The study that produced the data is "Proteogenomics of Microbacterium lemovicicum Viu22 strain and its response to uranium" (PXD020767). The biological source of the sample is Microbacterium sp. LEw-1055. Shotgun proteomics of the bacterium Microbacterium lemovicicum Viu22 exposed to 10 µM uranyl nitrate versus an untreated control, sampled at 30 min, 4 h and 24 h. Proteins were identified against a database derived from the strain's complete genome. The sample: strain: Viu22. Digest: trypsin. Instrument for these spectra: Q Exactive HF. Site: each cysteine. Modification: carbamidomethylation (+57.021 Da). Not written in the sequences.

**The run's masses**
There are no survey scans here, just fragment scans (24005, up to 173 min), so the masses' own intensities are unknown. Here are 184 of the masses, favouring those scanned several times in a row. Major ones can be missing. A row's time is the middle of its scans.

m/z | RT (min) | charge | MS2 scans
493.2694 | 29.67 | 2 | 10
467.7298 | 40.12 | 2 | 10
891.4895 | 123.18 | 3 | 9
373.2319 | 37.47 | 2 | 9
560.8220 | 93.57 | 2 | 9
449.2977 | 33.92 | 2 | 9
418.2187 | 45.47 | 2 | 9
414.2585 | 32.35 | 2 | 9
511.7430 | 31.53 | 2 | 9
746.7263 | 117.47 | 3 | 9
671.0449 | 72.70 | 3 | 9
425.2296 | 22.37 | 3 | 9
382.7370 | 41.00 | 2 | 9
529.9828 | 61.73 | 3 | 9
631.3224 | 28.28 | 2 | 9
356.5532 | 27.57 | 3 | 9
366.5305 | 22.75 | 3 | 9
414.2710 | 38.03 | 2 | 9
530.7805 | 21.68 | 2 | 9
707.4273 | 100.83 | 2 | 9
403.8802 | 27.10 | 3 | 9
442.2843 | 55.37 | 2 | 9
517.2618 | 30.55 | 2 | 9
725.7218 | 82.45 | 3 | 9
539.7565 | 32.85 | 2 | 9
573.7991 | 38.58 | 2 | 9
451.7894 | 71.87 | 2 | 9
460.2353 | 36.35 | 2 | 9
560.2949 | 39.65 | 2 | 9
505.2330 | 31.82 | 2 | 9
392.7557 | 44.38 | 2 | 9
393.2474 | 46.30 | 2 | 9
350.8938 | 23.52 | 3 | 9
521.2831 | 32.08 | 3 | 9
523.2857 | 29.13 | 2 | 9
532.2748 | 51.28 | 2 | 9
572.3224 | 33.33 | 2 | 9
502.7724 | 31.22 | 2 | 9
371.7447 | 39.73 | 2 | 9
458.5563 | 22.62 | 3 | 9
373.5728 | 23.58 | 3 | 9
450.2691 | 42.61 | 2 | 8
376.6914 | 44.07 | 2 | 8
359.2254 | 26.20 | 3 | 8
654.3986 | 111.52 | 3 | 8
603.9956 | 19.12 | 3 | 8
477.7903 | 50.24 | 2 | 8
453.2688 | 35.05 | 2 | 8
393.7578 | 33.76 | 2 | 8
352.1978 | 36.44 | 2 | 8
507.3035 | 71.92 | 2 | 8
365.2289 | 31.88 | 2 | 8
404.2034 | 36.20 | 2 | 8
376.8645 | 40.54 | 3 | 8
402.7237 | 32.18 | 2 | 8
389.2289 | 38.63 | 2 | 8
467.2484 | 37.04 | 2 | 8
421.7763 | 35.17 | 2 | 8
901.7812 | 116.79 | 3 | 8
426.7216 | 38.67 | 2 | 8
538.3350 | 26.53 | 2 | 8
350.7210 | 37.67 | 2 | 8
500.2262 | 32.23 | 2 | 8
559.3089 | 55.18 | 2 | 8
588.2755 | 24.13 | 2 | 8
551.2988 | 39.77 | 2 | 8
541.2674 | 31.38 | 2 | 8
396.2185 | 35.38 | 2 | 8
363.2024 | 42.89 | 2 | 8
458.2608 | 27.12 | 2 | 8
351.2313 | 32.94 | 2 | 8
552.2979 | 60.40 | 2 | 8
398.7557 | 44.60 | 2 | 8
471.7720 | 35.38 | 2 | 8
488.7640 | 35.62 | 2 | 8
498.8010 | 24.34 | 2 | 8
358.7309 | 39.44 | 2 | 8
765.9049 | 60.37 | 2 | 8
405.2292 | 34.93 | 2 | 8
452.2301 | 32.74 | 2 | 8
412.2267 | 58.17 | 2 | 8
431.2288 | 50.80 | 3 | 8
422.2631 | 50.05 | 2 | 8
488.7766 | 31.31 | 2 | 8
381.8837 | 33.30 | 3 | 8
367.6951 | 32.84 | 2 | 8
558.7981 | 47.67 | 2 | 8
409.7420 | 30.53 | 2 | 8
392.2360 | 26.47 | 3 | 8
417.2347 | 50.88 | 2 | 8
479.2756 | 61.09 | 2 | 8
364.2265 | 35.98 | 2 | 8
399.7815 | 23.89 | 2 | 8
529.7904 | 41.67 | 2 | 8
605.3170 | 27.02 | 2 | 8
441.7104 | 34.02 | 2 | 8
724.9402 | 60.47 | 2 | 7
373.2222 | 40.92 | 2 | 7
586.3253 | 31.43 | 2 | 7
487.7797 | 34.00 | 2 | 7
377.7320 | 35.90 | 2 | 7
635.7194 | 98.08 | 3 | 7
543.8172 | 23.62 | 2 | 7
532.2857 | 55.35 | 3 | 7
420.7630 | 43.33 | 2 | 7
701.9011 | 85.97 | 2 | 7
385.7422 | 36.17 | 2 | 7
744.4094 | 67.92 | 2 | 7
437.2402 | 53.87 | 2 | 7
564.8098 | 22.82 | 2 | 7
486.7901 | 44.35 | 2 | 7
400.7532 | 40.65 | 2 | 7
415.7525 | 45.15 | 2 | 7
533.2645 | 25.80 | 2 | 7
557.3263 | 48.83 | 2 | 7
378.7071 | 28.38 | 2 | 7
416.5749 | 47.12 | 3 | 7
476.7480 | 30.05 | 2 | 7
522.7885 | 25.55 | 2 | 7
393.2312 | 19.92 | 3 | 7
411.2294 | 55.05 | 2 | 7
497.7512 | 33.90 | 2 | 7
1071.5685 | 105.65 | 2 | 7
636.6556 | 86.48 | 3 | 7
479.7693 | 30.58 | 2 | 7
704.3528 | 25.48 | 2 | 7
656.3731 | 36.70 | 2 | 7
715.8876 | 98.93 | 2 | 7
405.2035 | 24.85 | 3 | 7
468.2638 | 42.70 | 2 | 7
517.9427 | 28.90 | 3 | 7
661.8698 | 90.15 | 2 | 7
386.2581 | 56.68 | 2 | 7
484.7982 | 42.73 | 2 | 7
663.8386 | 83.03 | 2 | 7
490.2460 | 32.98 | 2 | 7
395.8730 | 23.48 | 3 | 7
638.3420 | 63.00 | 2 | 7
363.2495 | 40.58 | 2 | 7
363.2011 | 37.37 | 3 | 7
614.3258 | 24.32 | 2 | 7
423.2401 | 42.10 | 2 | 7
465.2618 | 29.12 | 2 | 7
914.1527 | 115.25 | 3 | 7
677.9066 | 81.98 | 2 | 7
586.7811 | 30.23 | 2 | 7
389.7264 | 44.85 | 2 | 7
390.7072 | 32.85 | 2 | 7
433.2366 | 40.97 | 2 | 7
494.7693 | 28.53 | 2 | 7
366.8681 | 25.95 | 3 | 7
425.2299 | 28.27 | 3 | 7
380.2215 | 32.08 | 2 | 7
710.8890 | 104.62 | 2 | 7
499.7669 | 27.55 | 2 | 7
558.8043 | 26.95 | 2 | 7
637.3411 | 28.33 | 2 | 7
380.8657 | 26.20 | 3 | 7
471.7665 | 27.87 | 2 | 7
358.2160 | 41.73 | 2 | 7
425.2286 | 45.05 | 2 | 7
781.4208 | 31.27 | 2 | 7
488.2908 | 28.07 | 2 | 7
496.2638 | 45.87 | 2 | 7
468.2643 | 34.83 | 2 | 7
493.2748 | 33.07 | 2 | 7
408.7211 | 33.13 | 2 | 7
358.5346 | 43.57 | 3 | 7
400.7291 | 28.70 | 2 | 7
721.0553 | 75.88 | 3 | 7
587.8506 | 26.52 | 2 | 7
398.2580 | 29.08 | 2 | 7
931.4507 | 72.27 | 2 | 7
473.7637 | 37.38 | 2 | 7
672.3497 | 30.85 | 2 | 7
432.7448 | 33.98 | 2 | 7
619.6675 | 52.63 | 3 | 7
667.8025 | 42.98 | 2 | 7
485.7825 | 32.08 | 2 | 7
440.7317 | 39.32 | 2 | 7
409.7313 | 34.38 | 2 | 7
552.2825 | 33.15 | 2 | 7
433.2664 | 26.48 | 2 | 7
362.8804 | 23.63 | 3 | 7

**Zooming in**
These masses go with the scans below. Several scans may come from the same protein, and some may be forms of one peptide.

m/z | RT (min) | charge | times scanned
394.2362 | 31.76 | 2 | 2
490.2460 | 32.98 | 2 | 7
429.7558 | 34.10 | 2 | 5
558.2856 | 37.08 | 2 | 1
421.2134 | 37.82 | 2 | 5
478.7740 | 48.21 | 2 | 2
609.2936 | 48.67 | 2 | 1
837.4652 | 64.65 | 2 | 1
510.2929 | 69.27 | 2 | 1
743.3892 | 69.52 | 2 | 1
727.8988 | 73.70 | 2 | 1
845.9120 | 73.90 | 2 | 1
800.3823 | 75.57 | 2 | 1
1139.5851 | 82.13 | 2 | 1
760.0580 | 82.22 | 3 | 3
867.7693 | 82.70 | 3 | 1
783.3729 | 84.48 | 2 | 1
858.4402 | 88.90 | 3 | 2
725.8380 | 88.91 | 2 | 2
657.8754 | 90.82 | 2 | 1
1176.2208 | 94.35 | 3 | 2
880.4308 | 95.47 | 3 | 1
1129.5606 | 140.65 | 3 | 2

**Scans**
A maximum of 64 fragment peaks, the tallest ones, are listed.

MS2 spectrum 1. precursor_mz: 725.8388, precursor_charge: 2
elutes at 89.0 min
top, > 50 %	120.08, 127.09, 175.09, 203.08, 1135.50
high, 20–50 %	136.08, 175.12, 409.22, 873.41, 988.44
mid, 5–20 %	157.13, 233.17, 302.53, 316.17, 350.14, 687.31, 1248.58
Sequence: AMIFDSVYDAYR (prob. 0.99)
Source protein: Elongation factor 4 (lepA, A0AAJ5VDQ4, Microbacterium maritypicum)
Identified fragments: F immonium = 120.08, Y immonium = 136.08, a2+ = 175.09, y1+ = 175.12, b2+ = 203.08, b3+ = 316.17, int FDS = 350.14, y3+ = 409.22, y5+ = 687.31, y7+ = 873.41, y8+ = 988.44, y9+ = 1135.50, y10+ = 1248.58

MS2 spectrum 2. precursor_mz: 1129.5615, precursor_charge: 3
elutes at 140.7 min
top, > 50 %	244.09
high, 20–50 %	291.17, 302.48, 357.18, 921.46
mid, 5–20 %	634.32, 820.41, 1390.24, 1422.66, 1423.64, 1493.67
Sequence: DQISFAGPYFVTGQGLLVAADSDITSVDDLSGK (prob. 0.90)
Identified fragments: b2+ = 244.09, y3+ = 291.17, b3+ = 357.18, y6+ = 634.32, y8+ = 820.41, y9+ = 921.46, y14+ = 1422.66, y15+ = 1493.67

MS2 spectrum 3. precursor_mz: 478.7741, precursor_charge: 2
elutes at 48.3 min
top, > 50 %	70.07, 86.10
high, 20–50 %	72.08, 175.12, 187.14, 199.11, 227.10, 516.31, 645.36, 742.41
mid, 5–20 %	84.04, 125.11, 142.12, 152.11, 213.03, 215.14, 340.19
Sequence: LTPELIDR (prob. 0.99)
Source protein: Low specificity L-threonine aldolase (F6W70_02630, A0AAD3ZZA6, Microbacterium maritypicum)
Identified fragments: P immonium = 70.07, E-H2O immonium = 84.04, L/I immonium = 86.10, y1+ = 175.12, a2+ = 187.14, int TP = 199.11, b2+ = 215.14, int PE = 227.10, int PEL = 340.19, y4+ = 516.31, y5+ = 645.36, y6+ = 742.41

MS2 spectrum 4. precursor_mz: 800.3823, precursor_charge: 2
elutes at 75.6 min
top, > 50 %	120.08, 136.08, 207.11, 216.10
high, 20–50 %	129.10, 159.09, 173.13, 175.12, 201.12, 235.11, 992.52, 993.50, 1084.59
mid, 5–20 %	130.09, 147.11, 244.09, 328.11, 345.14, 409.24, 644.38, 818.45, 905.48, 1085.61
Sequence: TNEFLDDQDLYVK (prob. 0.90)
Identified fragments: F immonium = 120.08, y1-H2O+ = 129.10, y1-NH3+ = 130.09, Y immonium = 136.08, y1+ = 147.11, b2+ = 216.10, int NE = 244.09, b3-NH3+ = 328.11, b3+ = 345.14, y3+ = 409.24

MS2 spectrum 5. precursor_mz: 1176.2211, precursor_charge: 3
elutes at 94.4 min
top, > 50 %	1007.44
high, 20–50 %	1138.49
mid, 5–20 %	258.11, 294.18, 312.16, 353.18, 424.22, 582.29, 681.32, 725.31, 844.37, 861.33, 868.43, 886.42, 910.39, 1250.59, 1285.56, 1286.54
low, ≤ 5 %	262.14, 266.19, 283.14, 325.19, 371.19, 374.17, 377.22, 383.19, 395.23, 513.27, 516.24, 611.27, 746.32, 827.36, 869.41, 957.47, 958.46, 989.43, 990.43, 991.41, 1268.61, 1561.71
Sequence: not identified

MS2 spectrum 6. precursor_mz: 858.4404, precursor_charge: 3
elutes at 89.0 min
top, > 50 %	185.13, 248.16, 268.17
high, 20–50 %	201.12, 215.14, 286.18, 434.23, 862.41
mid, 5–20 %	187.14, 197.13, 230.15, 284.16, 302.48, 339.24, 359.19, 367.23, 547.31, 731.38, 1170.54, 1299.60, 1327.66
Sequence: ALTVTLEEPRPFEIDGEEIGETK (prob. 0.90)
Identified fragments: b2+ = 185.13, int LT-CO = 187.14, int LT-H2O = 197.13, int TV = 201.12, int LT = 215.14, y2-H2O+ = 230.15, y2+ = 248.16, b3-H2O+ = 268.17, b3+ = 286.18, y3-H2O+ = 359.19, b4-H2O+ = 367.23, y4+ = 434.23, y5+ = 547.31, y8+ = 862.41

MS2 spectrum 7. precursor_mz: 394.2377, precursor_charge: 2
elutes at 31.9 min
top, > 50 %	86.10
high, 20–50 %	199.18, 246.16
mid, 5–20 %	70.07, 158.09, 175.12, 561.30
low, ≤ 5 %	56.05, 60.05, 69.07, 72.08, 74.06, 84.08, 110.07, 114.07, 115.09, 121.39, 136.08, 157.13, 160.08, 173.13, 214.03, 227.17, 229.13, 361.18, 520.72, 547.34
Sequence: LITVDAR (prob. 0.95)
Source protein: GMP synthase [glutamine-hydrolyzing] (guaA, A0A2T7WHU6, Microbacterium testaceum)
Identified fragments: V immonium = 72.08, T immonium = 74.06, L/I immonium = 86.10, y1-NH3+ = 158.09, y1+ = 175.12, a2+ = 199.18, b2+ = 227.17, y2-NH3+ = 229.13, y2+ = 246.16, y3+ = 361.18, y5+ = 561.30

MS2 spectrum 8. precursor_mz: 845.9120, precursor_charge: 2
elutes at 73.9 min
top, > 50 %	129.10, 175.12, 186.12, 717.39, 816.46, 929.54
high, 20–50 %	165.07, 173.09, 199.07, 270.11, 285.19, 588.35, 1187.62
Sequence: ESATDEEIVEAAVATR (prob. 0.90)
Source protein: Fatty acid ABC transporter ATP-binding/permease protein (RSA3_09435, A0A147F7I0, Microbacterium testaceum)
Identified fragments: int AT = 173.09, y1+ = 175.12, b2-H2O+ = 199.07, b3-H2O+ = 270.11, y6+ = 588.35, y7+ = 717.39, y8+ = 816.46, y9+ = 929.54, y11+ = 1187.62

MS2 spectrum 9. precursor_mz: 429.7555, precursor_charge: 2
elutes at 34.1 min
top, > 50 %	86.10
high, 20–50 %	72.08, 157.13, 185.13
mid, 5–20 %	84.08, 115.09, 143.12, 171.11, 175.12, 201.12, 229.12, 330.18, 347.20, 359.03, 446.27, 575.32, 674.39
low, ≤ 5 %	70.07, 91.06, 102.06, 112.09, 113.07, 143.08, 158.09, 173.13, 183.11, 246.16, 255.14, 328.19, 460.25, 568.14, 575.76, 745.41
Sequence: LAVEVTAR (prob. 0.99)
Source protein: Xaa-Pro aminopeptidase (RSA3_04850, A0A147FAE5, Microbacterium testaceum)
Identified fragments: V immonium = 72.08, L/I immonium = 86.10, E immonium = 102.06, R-NH3 immonium = 112.09, int AV-CO = 143.12, a2+ = 157.13, y1-NH3+ = 158.09, int AV = 171.11, int VT-CO = 173.13, y1+ = 175.12, int VT-H2O = 183.11, b2+ = 185.13, int VT = 201.12, y2+ = 246.16, int VEV = 328.19, y3-NH3+ = 330.18, y3+ = 347.20, y4+ = 446.27, y5+ = 575.32, y6+ = 674.39

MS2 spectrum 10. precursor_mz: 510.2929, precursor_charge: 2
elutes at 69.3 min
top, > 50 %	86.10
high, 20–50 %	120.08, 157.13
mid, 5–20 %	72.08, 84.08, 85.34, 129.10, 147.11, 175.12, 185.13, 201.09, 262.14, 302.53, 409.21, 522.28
Sequence: LAAEIIFDK (prob. 0.99)
Identified fragments: K-NH3 immonium = 84.08, L/I immonium = 86.10, F immonium = 120.08, y1-H2O+ = 129.10, y1+ = 147.11, a2+ = 157.13, b2+ = 185.13, int AE = 201.09, y2+ = 262.14, y3+ = 409.21, y4+ = 522.28

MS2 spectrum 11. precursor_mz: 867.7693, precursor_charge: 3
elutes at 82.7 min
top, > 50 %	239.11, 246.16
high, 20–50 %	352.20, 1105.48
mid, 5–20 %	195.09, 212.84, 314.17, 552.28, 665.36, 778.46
Sequence: THIAEILKQEGYISEWNVEDAR (prob. 0.90)
Identified fragments: b2+ = 239.11, y2+ = 246.16, int IAE = 314.17, b3+ = 352.20, b5+ = 552.28, b6+ = 665.36, y9+ = 1105.48

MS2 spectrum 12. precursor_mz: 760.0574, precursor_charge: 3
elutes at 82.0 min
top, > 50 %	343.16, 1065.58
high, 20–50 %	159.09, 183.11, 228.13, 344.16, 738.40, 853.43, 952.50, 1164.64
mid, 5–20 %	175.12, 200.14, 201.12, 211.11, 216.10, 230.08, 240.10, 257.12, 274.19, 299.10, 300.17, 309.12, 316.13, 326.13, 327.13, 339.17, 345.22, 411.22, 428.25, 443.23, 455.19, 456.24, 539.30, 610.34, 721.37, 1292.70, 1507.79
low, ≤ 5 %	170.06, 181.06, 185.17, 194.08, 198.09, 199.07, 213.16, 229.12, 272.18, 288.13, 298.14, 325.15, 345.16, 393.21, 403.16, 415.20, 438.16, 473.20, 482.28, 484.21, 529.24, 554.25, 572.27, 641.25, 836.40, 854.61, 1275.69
Sequence: LNDLWESQQVLVDQAGHAVR (prob. 0.99)
Identified fragments: W immonium = 159.09, y1+ = 175.12, int VL-CO = 185.17, int SQ-H2O = 198.09, a2+ = 200.14, int DL-CO = 201.12, b2-NH3+ = 211.11, int VL = 213.16, int SQ = 216.10, b2+ = 228.13, int DL = 229.12, int ND = 230.08, int QQ = 257.12, int LW-CO = 272.18, y2+ = 274.19, int WE-CO = 288.13, int LW = 300.17, int WE = 316.13, b3-H2O+ = 325.15, b3-NH3+ = 326.13, b3+ = 343.16, int SQQ = 344.16, y3+ = 345.22, int WES = 403.16, int DLW = 415.20, a4+ = 428.25, int SQQV = 443.23, b4+ = 456.24, int ESQQ = 473.20, y4+ = 482.28, int NDLW = 529.24, y5+ = 539.30, y6+ = 610.34, y7-NH3+ = 721.37, y7+ = 738.40, y8-NH3+ = 836.40, y8+ = 853.43, y9+ = 952.50, y10+ = 1065.58, y11+ = 1164.64, y12+ = 1292.70, y14+ = 1507.79

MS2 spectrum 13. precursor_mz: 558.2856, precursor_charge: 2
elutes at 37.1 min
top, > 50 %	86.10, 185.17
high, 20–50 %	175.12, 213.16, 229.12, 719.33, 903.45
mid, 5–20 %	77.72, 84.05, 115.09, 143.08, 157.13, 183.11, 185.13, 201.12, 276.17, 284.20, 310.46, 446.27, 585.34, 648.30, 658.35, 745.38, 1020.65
Sequence: LDAASPDASLR (prob. 0.90)
Identified fragments: L/I immonium = 86.10, int AA-CO = 115.09, int AA = 143.08, y1+ = 175.12, a2+ = 201.12, b2+ = 229.12, y4+ = 446.27, y6+ = 658.35, y7+ = 745.38
Apparently also in the isolation window: LVALAQDETR/2 at m/z 558.31, with b2+ = 213.16, y2+ = 276.17, b3+ = 284.20, y5+ = 648.30, y6+ = 719.33, y8+ = 903.45

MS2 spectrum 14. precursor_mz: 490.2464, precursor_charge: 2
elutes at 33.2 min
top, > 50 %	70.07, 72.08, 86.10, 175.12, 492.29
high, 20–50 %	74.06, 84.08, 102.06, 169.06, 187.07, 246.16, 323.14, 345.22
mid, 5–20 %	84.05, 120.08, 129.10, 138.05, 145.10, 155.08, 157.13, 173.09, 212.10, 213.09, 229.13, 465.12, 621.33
Sequence: EGATEFVAR (prob. 0.99)
Identified fragments: V immonium = 72.08, T immonium = 74.06, E-H2O immonium = 84.05, a1+ = 102.06, F immonium = 120.08, int AT-CO = 145.10, int AT-H2O = 155.08, b2-H2O+ = 169.06, int AT = 173.09, y1+ = 175.12, b2+ = 187.07, y2-NH3+ = 229.13, y2+ = 246.16, y3+ = 345.22, y4+ = 492.29, y5+ = 621.33

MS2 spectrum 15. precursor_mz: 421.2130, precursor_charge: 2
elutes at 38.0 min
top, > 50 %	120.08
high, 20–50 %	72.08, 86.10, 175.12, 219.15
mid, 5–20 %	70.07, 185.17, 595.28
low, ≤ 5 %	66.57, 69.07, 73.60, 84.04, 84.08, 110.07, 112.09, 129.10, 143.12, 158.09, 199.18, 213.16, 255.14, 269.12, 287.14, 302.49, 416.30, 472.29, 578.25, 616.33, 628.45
Sequence: not identified

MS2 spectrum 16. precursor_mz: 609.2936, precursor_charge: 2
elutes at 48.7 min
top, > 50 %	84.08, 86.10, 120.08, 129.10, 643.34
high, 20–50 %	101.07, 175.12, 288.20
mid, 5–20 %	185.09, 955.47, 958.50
Sequence: FDPSQPEELR (prob. 0.90)
Source protein: Hydrolase (MTE01_20630, A0A4Y3QNN7, Microbacterium testaceum)
Identified fragments: L/I immonium = 86.10, Q immonium = 101.07, F immonium = 120.08, y1+ = 175.12, int PS = 185.09, y2+ = 288.20, y5+ = 643.34, y8+ = 955.47

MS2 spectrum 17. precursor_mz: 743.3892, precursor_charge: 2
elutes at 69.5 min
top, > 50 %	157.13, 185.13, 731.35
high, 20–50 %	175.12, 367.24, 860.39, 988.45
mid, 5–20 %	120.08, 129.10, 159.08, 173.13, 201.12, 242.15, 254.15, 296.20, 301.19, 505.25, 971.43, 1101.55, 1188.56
Sequence: AILSLQEPEAMQR (prob. 0.99)
Identified fragments: a2+ = 157.13, int LS-CO = 173.13, y1+ = 175.12, b2+ = 185.13, int LS = 201.12, int LQ = 242.15, b4-H2O+ = 367.24, y4+ = 505.25, y6+ = 731.35, y7+ = 860.39, y8-NH3+ = 971.43, y8+ = 988.45, y10+ = 1188.56

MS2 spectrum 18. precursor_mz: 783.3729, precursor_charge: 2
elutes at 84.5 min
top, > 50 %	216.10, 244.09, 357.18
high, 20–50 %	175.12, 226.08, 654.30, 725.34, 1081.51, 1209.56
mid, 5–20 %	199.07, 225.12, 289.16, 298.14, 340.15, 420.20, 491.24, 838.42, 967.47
Sequence: NELQDQLAYAMGGR (prob. 0.99)
Identified fragments: y1+ = 175.12, a2+ = 216.10, b2-H2O+ = 226.08, b2+ = 244.09, y3+ = 289.16, b3-NH3+ = 340.15, b3+ = 357.18, y4+ = 420.20, y5+ = 491.24, y6+ = 654.30, y7+ = 725.34, y8+ = 838.42, y10+ = 1081.51, y11+ = 1209.56

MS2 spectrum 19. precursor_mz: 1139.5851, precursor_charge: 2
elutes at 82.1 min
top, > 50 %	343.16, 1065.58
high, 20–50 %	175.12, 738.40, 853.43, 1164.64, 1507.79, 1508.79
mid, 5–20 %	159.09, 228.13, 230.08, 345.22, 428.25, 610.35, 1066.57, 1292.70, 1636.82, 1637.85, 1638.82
The same neutral mass as scan 12, in a different charge state and at about the same time. Shared peaks include that scan's y3+, y6+, y7+, y8+, y10+, y11+, y12+ and y14+.
Sequence: LNDLWESQQVLVDQAGHAVR (prob. 0.99)
Identified fragments: W immonium = 159.09, y1+ = 175.12, b2+ = 228.13, int ND = 230.08, b3+ = 343.16, y3+ = 345.22, y6+ = 610.35, y7+ = 738.40, y8+ = 853.43, y10+ = 1065.58, y11+ = 1164.64, y12+ = 1292.70, y14+ = 1507.79, y15+ = 1636.82

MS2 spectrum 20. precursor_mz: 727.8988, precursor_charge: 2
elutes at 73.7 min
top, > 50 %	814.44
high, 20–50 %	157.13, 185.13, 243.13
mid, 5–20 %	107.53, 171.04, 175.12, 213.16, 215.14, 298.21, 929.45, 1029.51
Sequence: ALLEVDPGTEAALR (prob. 0.90)
Identified fragments: a2+ = 157.13, y1+ = 175.12, b2+ = 185.13, int LE-CO = 215.14, int LE = 243.13, b3+ = 298.21, y8+ = 814.44, y9+ = 929.45

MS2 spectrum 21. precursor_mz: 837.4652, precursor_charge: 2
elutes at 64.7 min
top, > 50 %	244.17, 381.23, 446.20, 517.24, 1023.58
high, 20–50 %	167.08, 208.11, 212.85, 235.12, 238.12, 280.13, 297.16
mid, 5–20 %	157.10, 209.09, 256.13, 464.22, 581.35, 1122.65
Sequence: QPAPSAVSEILTVHPK (prob. 0.90)
Identified fragments: b2-H2O+ = 208.11, b2-NH3+ = 209.09, int HP = 235.12, int APS-H2O = 238.12, y2+ = 244.17, int APS = 256.13, b3-NH3+ = 280.13, b3+ = 297.16, y3+ = 381.23, b5-NH3+ = 464.22, y5+ = 581.35, y9+ = 1023.58, y10+ = 1122.65

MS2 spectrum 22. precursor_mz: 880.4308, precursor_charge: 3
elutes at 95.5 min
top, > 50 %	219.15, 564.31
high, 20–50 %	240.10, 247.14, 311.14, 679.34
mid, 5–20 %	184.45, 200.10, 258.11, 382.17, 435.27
Sequence: FVEQAALGASGDVEAMRIDDEFLR (prob. 0.60)
Identified fragments: int QA = 200.10, a2+ = 219.15, int EQ-H2O = 240.10, b2+ = 247.14, int EQ = 258.11, y3+ = 435.27, y4+ = 564.31, y5+ = 679.34

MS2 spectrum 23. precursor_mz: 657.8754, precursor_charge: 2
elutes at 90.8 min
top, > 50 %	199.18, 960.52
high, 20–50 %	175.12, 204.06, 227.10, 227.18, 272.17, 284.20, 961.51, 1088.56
Sequence: LLGAPEALEFVR (prob. 0.90)
Identified fragments: y1+ = 175.12, a2+ = 199.18, int PE = 227.10, b2+ = 227.18, b3+ = 284.20, y8+ = 960.52, y10+ = 1088.56

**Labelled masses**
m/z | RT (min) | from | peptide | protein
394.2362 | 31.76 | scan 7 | LITVDAR | guaA
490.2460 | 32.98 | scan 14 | EGATEFVAR | -
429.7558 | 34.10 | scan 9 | LAVEVTAR | Xaa-Pro aminopeptidase (A0A147FAE5)
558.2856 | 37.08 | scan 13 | LDAASPDASLR | -
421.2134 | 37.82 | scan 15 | unassigned | -
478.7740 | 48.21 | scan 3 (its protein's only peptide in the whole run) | LTPELIDR | Low specificity L-threonine aldolase (A0AAD3ZZA6) (rests on one peptide)
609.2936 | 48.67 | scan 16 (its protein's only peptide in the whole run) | FDPSQPEELR | Hydrolase (A0A4Y3QNN7) (rests on one peptide)
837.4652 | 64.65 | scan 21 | QPAPSAVSEILTVHPK | -
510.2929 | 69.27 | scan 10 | LAAEIIFDK | -
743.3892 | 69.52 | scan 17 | AILSLQEPEAMQR | -
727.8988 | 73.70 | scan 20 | ALLEVDPGTEAALR | -
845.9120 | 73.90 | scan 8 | ESATDEEIVEAAVATR | Fatty acid ABC transporter ATP-binding/permease protein (A0A147F7I0)
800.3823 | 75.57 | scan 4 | TNEFLDDQDLYVK | -
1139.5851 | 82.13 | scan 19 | LNDLWESQQVLVDQAGHAVR | -
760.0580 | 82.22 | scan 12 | LNDLWESQQVLVDQAGHAVR | -
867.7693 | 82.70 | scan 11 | THIAEILKQEGYISEWNVEDAR | -
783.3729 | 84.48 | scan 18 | NELQDQLAYAMGGR | -
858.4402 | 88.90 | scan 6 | ALTVTLEEPRPFEIDGEEIGETK | -
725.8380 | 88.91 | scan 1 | AMIFDSVYDAYR | lepA
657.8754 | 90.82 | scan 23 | LLGAPEALEFVR | -
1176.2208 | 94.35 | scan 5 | unassigned | -
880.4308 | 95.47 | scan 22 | FVEQAALGASGDVEAMRIDDEFLR (uncertain) | -
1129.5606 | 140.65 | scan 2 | DQISFAGPYFVTGQGLLVAADSDITSVDDLSGK | -